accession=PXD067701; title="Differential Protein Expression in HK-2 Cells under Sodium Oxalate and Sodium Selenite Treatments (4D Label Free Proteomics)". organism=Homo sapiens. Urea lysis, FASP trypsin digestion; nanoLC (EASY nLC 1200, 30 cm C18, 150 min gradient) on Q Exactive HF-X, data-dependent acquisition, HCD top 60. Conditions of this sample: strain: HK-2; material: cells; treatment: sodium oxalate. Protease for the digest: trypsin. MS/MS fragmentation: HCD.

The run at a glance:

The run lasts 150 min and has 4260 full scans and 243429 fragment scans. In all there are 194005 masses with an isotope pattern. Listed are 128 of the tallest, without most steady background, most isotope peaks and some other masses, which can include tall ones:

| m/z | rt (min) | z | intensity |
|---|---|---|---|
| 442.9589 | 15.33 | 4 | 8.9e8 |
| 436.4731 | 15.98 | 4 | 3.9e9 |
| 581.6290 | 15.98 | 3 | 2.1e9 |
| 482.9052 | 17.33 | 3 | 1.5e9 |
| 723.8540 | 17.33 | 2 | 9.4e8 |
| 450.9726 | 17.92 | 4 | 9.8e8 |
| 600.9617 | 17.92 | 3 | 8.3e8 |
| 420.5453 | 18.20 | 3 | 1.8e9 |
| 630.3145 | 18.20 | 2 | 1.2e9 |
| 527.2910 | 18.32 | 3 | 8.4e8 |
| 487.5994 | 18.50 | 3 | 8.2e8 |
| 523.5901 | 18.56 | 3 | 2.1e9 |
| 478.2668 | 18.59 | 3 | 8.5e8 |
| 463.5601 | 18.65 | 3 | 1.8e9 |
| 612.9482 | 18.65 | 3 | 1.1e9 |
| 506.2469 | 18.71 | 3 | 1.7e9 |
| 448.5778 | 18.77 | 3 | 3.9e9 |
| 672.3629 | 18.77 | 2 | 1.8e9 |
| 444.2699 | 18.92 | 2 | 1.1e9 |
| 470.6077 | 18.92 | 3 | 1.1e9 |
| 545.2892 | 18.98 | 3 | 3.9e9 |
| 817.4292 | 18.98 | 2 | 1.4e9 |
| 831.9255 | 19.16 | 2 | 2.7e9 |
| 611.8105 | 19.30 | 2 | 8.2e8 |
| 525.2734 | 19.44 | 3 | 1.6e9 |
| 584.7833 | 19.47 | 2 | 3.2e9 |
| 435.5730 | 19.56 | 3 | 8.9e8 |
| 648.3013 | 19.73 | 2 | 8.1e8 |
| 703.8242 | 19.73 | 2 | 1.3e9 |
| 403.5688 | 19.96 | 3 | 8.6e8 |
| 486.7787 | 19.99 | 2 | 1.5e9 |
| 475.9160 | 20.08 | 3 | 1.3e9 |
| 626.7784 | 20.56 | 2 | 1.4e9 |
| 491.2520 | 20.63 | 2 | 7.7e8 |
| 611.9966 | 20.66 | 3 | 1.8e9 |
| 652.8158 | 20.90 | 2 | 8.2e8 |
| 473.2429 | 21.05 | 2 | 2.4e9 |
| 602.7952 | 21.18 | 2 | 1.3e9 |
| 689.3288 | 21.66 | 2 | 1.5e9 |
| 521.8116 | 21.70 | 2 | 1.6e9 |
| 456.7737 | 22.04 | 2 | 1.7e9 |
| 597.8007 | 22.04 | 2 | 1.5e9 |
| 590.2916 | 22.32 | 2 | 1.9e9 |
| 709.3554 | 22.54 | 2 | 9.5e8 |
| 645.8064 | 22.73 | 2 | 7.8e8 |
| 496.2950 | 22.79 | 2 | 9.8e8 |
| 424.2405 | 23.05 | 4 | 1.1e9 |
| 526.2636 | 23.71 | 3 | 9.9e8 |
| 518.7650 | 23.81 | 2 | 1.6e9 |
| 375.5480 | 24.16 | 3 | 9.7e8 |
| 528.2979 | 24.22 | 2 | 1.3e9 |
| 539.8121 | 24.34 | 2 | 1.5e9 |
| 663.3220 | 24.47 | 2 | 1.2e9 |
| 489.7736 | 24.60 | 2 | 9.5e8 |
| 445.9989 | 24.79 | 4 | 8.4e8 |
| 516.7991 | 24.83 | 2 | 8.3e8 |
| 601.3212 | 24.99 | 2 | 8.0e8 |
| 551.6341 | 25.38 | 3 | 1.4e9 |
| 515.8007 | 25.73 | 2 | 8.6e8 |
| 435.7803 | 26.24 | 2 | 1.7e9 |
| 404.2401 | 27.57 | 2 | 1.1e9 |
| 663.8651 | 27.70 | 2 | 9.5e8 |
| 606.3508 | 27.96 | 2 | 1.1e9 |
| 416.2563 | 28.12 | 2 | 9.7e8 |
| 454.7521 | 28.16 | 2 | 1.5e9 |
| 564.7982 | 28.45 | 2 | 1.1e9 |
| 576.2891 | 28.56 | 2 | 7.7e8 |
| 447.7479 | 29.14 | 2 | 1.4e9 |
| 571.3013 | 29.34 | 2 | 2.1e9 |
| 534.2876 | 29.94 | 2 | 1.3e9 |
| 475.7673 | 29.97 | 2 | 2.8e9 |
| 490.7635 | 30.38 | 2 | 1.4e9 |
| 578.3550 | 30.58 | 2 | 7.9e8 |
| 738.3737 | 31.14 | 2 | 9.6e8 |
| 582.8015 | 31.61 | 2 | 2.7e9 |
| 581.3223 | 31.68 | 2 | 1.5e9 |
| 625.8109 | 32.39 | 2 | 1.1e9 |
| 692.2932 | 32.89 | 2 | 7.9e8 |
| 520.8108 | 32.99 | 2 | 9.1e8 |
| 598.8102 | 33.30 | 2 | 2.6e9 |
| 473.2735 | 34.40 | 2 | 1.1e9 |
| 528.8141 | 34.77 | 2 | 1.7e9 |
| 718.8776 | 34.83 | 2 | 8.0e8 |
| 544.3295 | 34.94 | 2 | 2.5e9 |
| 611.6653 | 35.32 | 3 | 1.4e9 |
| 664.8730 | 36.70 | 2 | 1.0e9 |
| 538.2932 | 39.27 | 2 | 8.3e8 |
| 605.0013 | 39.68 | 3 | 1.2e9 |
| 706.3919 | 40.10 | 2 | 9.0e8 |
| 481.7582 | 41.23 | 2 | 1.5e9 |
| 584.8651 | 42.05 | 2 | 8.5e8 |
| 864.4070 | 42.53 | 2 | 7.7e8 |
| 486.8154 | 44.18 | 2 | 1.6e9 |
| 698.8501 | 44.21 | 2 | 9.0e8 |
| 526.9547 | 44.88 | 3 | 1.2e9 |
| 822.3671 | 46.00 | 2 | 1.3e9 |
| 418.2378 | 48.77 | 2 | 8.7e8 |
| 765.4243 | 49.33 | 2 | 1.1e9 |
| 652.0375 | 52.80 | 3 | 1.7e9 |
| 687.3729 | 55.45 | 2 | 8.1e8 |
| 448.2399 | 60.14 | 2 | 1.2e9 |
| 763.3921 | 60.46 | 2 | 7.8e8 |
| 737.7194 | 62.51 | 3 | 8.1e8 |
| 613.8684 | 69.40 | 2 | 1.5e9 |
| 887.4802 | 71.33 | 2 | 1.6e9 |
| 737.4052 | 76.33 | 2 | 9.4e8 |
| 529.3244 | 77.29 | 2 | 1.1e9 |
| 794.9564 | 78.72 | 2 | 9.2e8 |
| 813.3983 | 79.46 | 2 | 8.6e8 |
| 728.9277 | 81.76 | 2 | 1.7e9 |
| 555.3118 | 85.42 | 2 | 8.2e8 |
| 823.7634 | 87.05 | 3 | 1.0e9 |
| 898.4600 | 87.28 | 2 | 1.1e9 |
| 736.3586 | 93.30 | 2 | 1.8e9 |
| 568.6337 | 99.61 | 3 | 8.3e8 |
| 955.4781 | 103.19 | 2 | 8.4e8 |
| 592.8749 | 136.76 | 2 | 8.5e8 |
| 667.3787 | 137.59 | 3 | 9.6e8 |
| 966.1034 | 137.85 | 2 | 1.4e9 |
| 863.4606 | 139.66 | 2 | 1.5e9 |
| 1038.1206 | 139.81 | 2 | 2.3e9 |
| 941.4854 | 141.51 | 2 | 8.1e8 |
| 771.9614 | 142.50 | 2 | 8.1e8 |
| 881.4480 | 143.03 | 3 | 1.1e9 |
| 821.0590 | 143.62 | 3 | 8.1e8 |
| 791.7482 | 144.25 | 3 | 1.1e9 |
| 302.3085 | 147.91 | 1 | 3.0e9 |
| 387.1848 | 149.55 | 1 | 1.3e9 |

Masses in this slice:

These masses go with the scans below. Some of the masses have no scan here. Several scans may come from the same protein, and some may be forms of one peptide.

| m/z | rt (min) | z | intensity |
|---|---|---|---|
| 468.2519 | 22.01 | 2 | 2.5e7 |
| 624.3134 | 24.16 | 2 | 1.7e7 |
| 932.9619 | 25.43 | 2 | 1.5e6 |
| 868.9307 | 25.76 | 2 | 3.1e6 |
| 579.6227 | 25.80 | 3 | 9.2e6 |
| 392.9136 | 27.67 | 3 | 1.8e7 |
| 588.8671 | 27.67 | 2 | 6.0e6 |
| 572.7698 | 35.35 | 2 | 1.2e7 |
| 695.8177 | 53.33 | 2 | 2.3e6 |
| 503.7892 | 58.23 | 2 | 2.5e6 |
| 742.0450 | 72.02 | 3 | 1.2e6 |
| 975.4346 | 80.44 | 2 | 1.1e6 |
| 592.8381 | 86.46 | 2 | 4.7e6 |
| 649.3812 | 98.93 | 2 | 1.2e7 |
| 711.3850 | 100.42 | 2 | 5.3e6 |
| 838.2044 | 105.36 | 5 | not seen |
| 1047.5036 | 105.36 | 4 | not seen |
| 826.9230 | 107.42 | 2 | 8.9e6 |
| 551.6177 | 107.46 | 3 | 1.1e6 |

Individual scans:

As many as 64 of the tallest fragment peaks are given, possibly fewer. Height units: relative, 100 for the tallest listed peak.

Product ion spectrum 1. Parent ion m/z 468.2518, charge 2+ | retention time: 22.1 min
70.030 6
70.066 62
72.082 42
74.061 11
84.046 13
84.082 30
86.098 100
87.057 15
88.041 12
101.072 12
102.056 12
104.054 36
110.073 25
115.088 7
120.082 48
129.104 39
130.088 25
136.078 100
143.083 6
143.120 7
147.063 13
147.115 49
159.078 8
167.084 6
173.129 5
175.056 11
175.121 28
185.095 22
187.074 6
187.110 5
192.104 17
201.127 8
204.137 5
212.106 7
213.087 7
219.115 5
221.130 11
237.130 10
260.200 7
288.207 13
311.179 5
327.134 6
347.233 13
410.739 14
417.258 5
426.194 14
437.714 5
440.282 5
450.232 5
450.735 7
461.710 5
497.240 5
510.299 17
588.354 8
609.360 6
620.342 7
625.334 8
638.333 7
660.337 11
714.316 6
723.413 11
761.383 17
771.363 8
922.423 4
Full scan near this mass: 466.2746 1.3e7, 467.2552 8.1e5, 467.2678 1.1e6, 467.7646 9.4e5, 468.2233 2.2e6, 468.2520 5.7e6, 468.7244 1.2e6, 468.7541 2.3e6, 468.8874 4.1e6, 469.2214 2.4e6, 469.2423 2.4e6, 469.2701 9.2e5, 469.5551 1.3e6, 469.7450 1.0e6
Proposed peptide: DPNVYSIK
Confidence: almost certain
Source protein: Integrin alpha-V (ITGAV, P06756)
Peak labels: 147.115: y1; 260.200: y2; 347.233: y3; 510.299: y4; 723.413: y6; 410.739: y7^2; 213.087: b2; 327.134: b3; 129.104: y1-H2O; 130.088: y1-NH3; 88.041: a1; 185.095: a2; 173.129: int SI-CO; 201.127: int SI; 212.106: int PN; 70.066: P immonium; 72.082: V immonium; 84.082: K-NH3 immonium; 86.098: L/I immonium; 87.057: N immonium; 136.078: Y immonium

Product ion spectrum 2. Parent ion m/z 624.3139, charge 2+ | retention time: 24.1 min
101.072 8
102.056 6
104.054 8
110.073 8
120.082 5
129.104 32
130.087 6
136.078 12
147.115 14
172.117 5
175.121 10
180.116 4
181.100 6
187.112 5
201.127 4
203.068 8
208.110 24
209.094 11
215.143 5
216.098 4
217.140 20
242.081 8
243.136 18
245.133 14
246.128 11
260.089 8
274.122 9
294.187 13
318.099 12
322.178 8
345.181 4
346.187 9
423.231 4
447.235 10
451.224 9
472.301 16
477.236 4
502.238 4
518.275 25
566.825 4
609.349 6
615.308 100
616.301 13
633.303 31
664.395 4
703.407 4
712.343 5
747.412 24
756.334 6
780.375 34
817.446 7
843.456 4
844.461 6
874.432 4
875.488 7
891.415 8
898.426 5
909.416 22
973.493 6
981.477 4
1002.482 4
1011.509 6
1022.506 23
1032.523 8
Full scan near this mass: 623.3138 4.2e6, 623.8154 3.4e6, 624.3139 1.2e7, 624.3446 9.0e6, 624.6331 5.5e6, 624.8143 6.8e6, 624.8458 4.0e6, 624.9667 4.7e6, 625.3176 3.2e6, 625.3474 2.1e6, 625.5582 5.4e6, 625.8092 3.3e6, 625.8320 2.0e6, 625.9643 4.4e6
Proposed peptide: QPIEFDATGNR
Confidence: almost certain
Source protein: Integrin alpha-V (ITGAV, P06756)
Peak labels: 175.121: y1; 346.187: y3; 447.235: y4; 518.275: y5; 633.303: y6; 780.375: y7; 909.416: y8; 1022.506: y9; 891.415: y8-H2O; 208.110: b2-H2O; 209.094: b2-NH3; 322.178: b3-NH3; 451.224: b4-NH3; 712.343: b6-H2O; 101.072: a1; 615.308: parent-H2O^2; 215.143: int IE-CO; 243.136: int IE; 102.056: E immonium; 120.082: F immonium

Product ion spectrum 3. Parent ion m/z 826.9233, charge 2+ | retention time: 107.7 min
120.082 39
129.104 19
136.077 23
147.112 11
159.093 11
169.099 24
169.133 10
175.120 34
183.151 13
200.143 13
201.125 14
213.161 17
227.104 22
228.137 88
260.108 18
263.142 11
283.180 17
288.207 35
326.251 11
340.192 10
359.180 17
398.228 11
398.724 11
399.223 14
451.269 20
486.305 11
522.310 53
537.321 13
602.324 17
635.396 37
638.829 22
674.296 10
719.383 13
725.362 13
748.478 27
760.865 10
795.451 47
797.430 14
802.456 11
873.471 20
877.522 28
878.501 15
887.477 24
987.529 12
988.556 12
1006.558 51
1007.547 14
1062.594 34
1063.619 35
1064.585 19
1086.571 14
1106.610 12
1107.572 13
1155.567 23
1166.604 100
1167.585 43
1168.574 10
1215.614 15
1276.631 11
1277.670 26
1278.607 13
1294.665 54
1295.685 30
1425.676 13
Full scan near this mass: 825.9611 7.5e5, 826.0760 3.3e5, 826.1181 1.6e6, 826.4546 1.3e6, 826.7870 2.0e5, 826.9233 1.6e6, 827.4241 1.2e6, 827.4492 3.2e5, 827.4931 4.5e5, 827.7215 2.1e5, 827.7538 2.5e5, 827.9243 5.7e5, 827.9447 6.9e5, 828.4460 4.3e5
Proposed peptide: GGLMQC(+57.02)EELIAYLR
Confidence: almost certain
Source protein: Integrin alpha-V (ITGAV, P06756)
Peak labels: 175.120: y1; 288.207: y2; 451.269: y3; 522.310: y4; 635.396: y5; 748.478: y6; 877.522: y7; 1006.558: y8; 1166.604: y9; 1294.665: y10; 1425.676: y11; 228.137: b3; 359.180: b4; 988.556: y8-H2O; 1276.631: y10-H2O; 638.829: y10-H2O^2; 200.143: a3; 260.108: int MQ; 136.077: Y immonium

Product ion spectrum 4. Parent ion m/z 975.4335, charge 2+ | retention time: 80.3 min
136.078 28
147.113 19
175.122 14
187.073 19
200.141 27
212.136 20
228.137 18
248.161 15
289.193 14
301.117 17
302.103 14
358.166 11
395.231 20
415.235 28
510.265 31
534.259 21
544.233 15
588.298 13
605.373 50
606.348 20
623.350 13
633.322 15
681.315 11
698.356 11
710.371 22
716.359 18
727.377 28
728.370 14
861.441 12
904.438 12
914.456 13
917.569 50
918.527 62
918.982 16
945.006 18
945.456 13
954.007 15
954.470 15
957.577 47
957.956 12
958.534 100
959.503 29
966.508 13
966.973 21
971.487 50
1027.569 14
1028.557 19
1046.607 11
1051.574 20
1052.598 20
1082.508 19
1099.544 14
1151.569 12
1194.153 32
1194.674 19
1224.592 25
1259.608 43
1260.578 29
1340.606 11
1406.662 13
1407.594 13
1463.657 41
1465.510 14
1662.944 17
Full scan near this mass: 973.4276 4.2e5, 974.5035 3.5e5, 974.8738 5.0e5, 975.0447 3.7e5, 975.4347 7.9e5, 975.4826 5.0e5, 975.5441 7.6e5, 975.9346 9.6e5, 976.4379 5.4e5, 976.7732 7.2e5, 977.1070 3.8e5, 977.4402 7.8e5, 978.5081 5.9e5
Proposed peptide: DADGQGFC(+57.02)QGGFSIDFTK
Confidence: almost certain
Source protein: Integrin alpha-V (ITGAV, P06756)
Peak labels: 147.113: y1; 248.161: y2; 395.231: y3; 510.265: y4; 623.350: y5; 710.371: y6; 914.456: y8; 971.487: y9; 1099.544: y10; 1406.662: y12; 1463.657: y13; 187.073: b2; 302.103: b3; 954.470: y9-NH3; 1082.508: y10-NH3; 301.117: int DGQ

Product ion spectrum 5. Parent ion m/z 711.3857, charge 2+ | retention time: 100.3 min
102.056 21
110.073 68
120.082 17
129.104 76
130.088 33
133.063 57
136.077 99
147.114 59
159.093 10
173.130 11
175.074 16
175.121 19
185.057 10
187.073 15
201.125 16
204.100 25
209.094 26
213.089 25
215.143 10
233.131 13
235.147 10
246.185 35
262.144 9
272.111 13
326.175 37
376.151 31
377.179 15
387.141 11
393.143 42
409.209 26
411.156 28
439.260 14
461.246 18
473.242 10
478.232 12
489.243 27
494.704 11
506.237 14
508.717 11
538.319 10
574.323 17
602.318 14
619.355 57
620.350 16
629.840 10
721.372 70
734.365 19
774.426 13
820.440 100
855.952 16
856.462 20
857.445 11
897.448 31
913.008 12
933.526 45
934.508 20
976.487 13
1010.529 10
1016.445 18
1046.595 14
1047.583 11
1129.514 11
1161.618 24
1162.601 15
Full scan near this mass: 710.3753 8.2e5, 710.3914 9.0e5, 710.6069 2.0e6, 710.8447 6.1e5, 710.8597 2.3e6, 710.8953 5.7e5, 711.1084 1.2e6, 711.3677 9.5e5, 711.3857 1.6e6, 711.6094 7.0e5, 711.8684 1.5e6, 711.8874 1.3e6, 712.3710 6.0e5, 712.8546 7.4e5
Proposed peptide: YPDLIVGAFGVDR
Confidence: almost certain
Source protein: Integrin alpha-V (ITGAV, P06756)
Peak labels: 175.121: y1; 721.372: y7; 820.440: y8; 933.526: y9; 1046.595: y10; 1161.618: y11; 629.840: y12^2; 376.151: b3; 489.243: b4; 602.318: b5; 233.131: a2; 461.246: a4; 574.323: a5; 326.175: int PDL; 439.260: int PDLI; 120.082: F immonium; 136.077: Y immonium

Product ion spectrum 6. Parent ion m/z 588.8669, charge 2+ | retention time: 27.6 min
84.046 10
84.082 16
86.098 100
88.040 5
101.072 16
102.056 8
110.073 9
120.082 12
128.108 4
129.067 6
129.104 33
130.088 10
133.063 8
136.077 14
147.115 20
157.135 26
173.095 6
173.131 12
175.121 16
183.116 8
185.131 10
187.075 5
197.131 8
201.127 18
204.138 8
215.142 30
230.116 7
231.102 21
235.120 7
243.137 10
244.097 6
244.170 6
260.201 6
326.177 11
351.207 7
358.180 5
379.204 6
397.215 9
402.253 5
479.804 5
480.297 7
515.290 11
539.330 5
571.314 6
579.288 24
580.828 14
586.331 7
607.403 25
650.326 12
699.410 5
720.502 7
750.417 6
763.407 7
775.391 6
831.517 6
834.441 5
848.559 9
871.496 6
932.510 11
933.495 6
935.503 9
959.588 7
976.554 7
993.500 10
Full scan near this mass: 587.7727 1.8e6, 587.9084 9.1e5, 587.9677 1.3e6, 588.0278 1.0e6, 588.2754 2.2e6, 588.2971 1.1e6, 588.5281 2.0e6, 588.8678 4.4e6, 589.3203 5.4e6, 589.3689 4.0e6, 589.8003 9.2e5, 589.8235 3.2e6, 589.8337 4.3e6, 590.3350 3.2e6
Proposed peptide: VTQQLPHLLK
Confidence: almost certain
Source protein: Protein S100-A13 (S100A13, Q99584)
Peak labels: 147.115: y1; 260.201: y2; 607.403: y5; 539.330: y9^2; 201.127: b2; 129.104: y1-H2O; 130.088: y1-NH3; 831.517: y7-NH3; 959.588: y8-NH3; 480.297: y8-NH3^2; 183.116: b2-H2O; 173.131: a2; 358.180: int TQQ; 84.046: Q-NH3 immonium; 84.082: K-NH3 immonium; 86.098: L/I immonium; 101.072: Q immonium; 110.073: H immonium

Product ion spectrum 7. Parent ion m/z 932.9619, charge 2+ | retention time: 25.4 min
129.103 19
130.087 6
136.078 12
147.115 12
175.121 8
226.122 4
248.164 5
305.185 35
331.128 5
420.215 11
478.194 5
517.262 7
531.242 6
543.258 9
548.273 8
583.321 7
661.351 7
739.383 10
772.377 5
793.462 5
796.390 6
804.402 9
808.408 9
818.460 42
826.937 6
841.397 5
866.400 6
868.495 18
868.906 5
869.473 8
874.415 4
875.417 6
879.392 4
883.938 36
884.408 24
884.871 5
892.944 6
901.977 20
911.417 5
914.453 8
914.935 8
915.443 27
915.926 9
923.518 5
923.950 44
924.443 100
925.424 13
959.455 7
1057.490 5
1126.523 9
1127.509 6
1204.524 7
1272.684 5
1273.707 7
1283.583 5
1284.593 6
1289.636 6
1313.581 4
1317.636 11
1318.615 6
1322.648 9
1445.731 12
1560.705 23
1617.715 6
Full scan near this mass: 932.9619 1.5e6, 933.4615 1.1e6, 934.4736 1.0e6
Proposed peptide: QEREPVGTC(+57.02)FLQDGTK
Confidence: almost certain
Source protein: Integrin alpha-V (ITGAV, P06756)
Peak labels: 147.115: y1; 248.164: y2; 305.185: y3; 420.215: y4; 548.273: y5; 661.351: y6; 808.408: y7; 1126.523: y10; 1322.648: y12; 804.402: y14^2; 868.906: y15^2; 543.258: b4; 739.383: b6; 796.390: b7; 1057.490: b9; 1204.524: b10; 1317.636: b11; 1560.705: b13; 1617.715: b14; 129.103: y1-H2O; 130.087: y1-NH3; 531.242: y5-NH3; 1289.636: a11; 923.950: parent-H2O^2; 924.443: parent-NH3^2

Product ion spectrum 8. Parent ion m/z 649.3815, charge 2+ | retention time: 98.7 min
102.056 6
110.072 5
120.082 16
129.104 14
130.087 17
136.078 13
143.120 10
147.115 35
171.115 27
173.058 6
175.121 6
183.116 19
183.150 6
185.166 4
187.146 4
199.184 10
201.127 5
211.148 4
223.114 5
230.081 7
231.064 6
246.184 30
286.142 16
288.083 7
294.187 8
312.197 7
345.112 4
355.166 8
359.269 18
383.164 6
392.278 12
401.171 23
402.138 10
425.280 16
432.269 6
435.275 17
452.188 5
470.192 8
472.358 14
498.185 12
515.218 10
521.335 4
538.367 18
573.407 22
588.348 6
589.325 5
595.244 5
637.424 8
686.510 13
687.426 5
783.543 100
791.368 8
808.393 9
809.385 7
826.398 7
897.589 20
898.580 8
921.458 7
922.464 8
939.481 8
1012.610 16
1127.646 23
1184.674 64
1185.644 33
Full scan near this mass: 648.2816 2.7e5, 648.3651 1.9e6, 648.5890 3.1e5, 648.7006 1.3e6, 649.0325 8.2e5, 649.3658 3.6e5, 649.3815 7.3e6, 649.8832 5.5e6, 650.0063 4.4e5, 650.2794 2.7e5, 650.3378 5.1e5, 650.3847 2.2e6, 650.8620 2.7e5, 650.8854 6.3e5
Proposed peptide: IGDDNPLTLIVK
Confidence: almost certain
Source protein: Integrin alpha-V (ITGAV, P06756)
Peak labels: 147.115: y1; 246.184: y2; 359.269: y3; 472.358: y4; 573.407: y5; 783.543: y7; 392.278: y7^2; 897.589: y8; 1012.610: y9; 1127.646: y10; 1184.674: y11; 171.115: b2; 286.142: b3; 401.171: b4; 515.218: b5; 826.398: b8; 939.481: b9; 129.104: y1-H2O; 130.087: y1-NH3; 383.164: b4-H2O; 498.185: b5-NH3; 595.244: b6-NH3; 808.393: b8-H2O; 809.385: b8-NH3; 922.464: b9-NH3; 143.120: a2; 173.058: int GD; 183.150: int PL-CO; 211.148: int PL; 230.081: int DN; 231.064: int DD; 294.187: int PLT-H2O; 312.197: int PLT; 425.280: int PLTL; 538.367: int PLTLI

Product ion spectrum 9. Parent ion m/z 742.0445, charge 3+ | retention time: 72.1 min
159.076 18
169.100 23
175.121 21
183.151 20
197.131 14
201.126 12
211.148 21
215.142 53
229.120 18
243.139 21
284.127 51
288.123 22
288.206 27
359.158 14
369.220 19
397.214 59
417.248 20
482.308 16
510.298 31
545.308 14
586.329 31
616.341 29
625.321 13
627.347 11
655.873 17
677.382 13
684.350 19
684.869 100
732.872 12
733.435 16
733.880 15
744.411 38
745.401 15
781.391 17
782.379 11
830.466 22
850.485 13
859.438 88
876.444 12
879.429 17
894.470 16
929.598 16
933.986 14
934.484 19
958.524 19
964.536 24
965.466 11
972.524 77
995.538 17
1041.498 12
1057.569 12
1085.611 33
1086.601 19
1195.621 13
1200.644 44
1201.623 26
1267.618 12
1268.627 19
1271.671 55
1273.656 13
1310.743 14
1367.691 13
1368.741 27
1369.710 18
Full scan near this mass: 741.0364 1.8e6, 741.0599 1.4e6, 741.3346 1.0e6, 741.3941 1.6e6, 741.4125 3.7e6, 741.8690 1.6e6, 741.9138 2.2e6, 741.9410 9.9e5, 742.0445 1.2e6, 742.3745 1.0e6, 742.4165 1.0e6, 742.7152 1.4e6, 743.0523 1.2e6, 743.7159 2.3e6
Proposed peptide: NPETEEDVGPVVQHIYELR
Confidence: highly likely
Source protein: Integrin alpha-V (ITGAV, P06756)
Peak labels: 175.121: y1; 288.206: y2; 417.248: y3; 830.466: y6; 958.524: y7; 1057.569: y8; 627.347: y10^2; 1310.743: y11; 655.873: y11^2; 933.986: y16-NH3^2; 934.484: y16-NH3^2 isotope

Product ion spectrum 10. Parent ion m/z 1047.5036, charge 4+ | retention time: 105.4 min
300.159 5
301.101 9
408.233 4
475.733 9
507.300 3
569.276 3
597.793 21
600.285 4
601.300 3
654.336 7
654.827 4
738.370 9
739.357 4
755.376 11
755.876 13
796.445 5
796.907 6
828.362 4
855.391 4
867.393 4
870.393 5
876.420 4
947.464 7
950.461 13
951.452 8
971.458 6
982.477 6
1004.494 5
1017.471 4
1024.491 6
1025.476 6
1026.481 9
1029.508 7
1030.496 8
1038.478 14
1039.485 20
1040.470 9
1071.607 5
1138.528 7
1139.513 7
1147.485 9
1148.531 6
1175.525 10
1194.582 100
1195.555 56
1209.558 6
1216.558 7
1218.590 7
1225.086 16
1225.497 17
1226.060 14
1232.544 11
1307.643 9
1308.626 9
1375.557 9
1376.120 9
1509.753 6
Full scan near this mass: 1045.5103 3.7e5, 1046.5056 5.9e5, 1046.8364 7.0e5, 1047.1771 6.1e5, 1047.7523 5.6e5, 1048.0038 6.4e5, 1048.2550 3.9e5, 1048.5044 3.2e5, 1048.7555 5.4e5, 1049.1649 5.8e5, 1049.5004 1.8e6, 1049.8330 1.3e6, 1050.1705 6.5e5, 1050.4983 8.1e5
Proposed peptide: EVAYC(+57.02)STYTHC(+57.02)EIHPSMILGVC(+57.02)ASIIPFPDHNQSPR
Confidence: highly likely
Source protein: DNA-directed RNA polymerase II subunit RPB2 (POLR2B, P30876)
Peak labels: 601.300: y5; 738.370: y6; 950.461: y8; 475.733: y8^2; 1194.582: y10; 597.793: y10^2; 1307.643: y11; 654.336: y11^2; 300.159: b3; 1175.525: b20^2; 1225.086: b21^2; 870.393: b22^3

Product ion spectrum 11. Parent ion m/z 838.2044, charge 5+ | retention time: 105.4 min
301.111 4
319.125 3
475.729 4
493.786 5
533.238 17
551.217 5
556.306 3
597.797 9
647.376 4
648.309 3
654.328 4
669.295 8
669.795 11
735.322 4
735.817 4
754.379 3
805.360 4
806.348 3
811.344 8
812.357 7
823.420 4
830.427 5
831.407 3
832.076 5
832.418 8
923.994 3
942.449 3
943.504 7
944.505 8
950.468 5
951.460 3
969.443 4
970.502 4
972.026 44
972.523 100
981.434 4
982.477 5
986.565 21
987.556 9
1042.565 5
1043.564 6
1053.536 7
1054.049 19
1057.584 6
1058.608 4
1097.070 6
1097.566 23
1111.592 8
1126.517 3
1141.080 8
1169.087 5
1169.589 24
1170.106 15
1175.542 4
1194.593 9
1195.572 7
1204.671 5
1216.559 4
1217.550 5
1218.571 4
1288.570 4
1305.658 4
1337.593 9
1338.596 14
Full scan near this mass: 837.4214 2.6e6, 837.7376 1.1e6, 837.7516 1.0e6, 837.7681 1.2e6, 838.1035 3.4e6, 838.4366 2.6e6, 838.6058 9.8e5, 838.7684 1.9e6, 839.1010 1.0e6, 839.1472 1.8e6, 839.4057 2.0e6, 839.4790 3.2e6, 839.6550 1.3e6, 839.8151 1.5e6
Same neutral mass as scan 10, in a different charge state and at about the same time. The peaks in common include scan 10's b20^2, y8, y8^2, y10 and y10^2.
Proposed peptide: EVAYC(+57.02)STYTHC(+57.02)EIHPSMILGVC(+57.02)ASIIPFPDHNQSPR
Confidence: about even
Source protein: DNA-directed RNA polymerase II subunit RPB2 (POLR2B, P30876), if the peptide is right
Peak labels: 950.468: y8; 475.729: y8^2; 1194.593: y10; 597.797: y10^2; 1170.106: y21^2; 811.344: b7; 1175.542: b20^2

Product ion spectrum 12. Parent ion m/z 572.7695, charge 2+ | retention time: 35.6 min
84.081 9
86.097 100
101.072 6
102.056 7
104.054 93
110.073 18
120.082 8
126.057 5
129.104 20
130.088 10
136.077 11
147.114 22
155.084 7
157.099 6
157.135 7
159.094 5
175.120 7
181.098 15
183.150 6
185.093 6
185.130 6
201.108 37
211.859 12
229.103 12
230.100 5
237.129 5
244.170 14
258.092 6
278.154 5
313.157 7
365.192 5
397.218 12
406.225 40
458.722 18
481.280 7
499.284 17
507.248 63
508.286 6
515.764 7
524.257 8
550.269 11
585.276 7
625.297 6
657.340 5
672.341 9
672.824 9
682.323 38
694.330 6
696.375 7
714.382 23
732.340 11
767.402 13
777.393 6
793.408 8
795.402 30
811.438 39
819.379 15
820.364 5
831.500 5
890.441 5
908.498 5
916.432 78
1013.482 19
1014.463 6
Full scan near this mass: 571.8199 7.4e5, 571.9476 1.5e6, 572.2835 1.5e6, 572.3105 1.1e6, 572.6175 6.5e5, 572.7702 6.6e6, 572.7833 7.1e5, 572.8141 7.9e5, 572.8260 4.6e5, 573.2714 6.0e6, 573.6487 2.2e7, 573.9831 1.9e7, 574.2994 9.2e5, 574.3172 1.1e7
Proposed peptide: MPPSFGYSMK
Confidence: almost certain
Source protein: Integrin alpha-V (ITGAV, P06756)
Peak labels: 147.114: y1; 278.154: y2; 365.192: y3; 585.276: y5; 732.340: y6; 819.379: y7; 916.432: y8; 458.722: y8^2; 1013.482: y9; 507.248: y9^2; 229.103: b2; 129.104: y1-H2O; 130.088: y1-NH3; 201.108: a2; 157.099: int PS-CO; 185.093: int PS; 84.081: K-NH3 immonium; 104.054: M immonium; 120.082: F immonium; 136.077: Y immonium

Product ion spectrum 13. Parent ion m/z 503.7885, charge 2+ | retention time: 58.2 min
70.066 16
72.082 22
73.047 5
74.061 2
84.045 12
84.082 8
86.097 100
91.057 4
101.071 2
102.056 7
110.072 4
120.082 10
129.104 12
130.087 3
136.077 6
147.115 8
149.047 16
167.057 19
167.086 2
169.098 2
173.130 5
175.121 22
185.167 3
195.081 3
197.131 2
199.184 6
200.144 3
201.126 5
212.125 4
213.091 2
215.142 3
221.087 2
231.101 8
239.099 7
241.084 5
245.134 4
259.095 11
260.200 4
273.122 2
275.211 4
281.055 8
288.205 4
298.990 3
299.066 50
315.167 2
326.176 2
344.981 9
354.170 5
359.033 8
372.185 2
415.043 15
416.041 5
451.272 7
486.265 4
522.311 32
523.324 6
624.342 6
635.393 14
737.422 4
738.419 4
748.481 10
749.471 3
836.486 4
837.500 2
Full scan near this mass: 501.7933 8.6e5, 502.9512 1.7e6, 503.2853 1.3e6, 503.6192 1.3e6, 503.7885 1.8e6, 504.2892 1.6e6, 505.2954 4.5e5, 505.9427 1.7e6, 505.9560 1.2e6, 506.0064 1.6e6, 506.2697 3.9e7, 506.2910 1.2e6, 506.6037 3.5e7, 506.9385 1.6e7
Relative to scan 3, the neutral mass is about 646.27 Da lighter. Recurring here: scan 3's y1, y2, y3, y4, y5 and y6.
Proposed peptide: EELIAYLR
Confidence: almost certain
Source protein: Integrin alpha-V (ITGAV, P06756)
Peak labels: 175.121: y1; 288.205: y2; 451.272: y3; 522.311: y4; 635.393: y5; 748.481: y6; 259.095: b2; 372.185: b3; 241.084: b2-H2O; 354.170: b3-H2O; 102.056: a1; 231.101: a2; 84.045: E-H2O immonium; 86.097: L/I immonium; 136.077: Y immonium

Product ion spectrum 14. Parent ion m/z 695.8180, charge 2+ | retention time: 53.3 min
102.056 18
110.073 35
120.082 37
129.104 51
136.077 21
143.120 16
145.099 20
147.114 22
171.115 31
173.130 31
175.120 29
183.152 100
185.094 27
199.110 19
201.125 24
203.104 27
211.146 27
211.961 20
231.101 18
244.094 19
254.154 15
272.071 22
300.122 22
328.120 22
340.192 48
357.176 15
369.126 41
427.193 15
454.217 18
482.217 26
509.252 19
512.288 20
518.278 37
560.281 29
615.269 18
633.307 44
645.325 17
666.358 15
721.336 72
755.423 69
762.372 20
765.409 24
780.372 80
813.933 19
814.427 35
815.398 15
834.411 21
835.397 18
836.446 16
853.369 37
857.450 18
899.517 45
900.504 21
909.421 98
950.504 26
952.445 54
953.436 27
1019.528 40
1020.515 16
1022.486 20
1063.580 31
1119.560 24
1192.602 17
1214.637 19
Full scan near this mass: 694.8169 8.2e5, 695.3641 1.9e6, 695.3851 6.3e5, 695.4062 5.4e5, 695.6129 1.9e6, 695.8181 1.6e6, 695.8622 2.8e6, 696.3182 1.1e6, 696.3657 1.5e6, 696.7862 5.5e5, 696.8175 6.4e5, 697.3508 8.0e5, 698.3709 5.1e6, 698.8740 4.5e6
Compared with scan 2, this peptide measures about 143.01 Da heavier. Shared peaks include that scan's y1, y5, y6, y7, y8 and y9.
Proposed peptide: C(+57.02)Q(-17.03)PIEFDATGNR
Confidence: highly likely
Source protein: Integrin alpha-V (ITGAV, P06756)
Peak labels: 175.120: y1; 518.278: y5; 633.307: y6; 780.372: y7; 909.421: y8; 1022.486: y9; 1119.560: y10; 560.281: y10^2; 272.071: b2; 369.126: b3; 482.217: b4; 762.372: y7-H2O; 454.217: a4; 340.192: int PIE; 102.056: E immonium; 120.082: F immonium

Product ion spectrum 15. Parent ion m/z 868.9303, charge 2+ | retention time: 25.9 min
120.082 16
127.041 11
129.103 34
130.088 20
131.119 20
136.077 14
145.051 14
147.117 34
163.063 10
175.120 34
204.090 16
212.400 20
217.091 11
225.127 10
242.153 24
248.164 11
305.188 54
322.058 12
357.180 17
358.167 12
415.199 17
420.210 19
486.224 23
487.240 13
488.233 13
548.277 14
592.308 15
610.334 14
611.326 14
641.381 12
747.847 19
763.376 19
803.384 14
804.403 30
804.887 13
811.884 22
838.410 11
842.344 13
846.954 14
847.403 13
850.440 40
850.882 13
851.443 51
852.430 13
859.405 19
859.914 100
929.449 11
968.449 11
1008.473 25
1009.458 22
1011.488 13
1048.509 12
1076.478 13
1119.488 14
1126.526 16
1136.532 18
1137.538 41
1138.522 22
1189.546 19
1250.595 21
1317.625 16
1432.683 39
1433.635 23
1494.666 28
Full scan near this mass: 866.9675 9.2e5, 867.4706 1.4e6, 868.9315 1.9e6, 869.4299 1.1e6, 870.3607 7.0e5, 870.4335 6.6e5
Relative to scan 7, this peptide measures about 128.06 Da lighter. Shared peaks include scan 7's y2, y3, y4, y5, y10 and y14^2. Moved by the same mass: scan 7's b4 to 415.199 (b3 here), b6 to 611.326 (b5 here), b10 to 1076.478 (b9 here).
Proposed peptide: EREPVGTC(+57.02)FLQDGTK
Confidence: almost certain
Source protein: Integrin alpha-V (ITGAV, P06756)
Peak labels: 248.164: y2; 305.188: y3; 420.210: y4; 548.277: y5; 968.449: y8; 1126.526: y10; 804.403: y14^2; 415.199: b3; 611.326: b5; 1076.478: b9; 1189.546: b10; 1317.625: b11; 1432.683: b12; 129.103: y1-H2O; 130.088: y1-NH3; 859.914: parent-H2O^2; 357.180: int LQD; 120.082: F immonium

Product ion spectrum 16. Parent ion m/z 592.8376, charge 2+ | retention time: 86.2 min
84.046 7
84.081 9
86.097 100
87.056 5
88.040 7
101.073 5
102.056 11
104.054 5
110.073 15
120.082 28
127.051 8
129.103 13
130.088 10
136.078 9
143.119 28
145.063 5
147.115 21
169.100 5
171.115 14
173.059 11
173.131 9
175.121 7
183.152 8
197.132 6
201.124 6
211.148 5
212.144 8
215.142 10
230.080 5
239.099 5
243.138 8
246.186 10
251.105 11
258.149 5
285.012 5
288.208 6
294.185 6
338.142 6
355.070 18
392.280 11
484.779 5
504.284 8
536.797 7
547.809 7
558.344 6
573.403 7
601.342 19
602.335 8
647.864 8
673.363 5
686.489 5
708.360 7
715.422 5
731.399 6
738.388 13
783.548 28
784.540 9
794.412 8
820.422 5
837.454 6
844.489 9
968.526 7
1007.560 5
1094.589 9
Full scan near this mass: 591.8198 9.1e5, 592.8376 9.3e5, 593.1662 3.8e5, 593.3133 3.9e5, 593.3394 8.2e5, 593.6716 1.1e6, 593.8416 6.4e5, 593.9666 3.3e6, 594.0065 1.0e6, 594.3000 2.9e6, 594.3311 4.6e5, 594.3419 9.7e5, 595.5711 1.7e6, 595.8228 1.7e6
Relative to scan 8, this peptide measures about 113.09 Da lighter. Shared peaks include scan 8's y1, y2, y5, y7 and y7^2. Moved by the same mass: scan 8's b3 to 173.059 (b2 here).
Proposed peptide: GDDNPLTLIVK
Confidence: almost certain
Source protein: Integrin alpha-V (ITGAV, P06756)
Peak labels: 147.115: y1; 246.186: y2; 573.403: y5; 686.489: y6; 783.548: y7; 392.280: y7^2; 173.059: b2; 129.103: y1-H2O; 130.088: y1-NH3; 145.063: a2; 84.081: K-NH3 immonium; 86.097: L/I immonium; 87.056: N immonium; 88.040: D immonium

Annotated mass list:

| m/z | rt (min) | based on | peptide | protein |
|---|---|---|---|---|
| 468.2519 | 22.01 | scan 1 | DPNVYSIK | ITGAV |
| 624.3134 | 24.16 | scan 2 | QPIEFDATGNR | ITGAV |
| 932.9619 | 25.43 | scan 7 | QEREPVGTC(+57.02)FLQDGTK | ITGAV |
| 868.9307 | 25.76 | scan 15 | EREPVGTC(+57.02)FLQDGTK | ITGAV |
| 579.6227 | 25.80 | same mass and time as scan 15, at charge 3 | EREPVGTC(+57.02)FLQDGTK | ITGAV |
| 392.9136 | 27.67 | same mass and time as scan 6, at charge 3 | VTQQLPHLLK | S100A13 |
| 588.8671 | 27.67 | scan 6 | VTQQLPHLLK | S100A13 |
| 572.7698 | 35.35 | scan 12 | MPPSFGYSMK | ITGAV |
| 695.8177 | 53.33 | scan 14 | C(+57.02)Q(-17.03)PIEFDATGNR | ITGAV |
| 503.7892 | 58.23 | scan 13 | EELIAYLR | ITGAV |
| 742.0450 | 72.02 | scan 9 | NPETEEDVGPVVQHIYELR | ITGAV |
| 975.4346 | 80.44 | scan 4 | DADGQGFC(+57.02)QGGFSIDFTK | ITGAV |
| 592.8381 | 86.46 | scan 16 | GDDNPLTLIVK | ITGAV |
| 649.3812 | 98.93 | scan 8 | IGDDNPLTLIVK | ITGAV |
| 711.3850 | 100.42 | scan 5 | YPDLIVGAFGVDR | ITGAV |
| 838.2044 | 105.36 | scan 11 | EVAYC(+57.02)STYTHC(+57.02)EIHPSMILGVC(+57.02)ASIIPFPDHNQSPR (uncertain) | POLR2B, if the peptide is right |
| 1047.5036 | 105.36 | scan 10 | EVAYC(+57.02)STYTHC(+57.02)EIHPSMILGVC(+57.02)ASIIPFPDHNQSPR | POLR2B |
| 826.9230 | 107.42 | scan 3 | GGLMQC(+57.02)EELIAYLR | ITGAV |
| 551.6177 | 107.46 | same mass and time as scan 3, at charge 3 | GGLMQC(+57.02)EELIAYLR | ITGAV |

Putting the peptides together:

- Scans 1, 2, 3, 4, 5, 7, 8, 9, 12, 13, 14, 15 and 16: 13 peptides of Integrin alpha-V (ITGAV, P06756). These scans cover residues 97-108, 150-165, 178-195, 226-233, 430-439, 449-461, 560-573, 649-660 and 795-813 of its 1048 residues.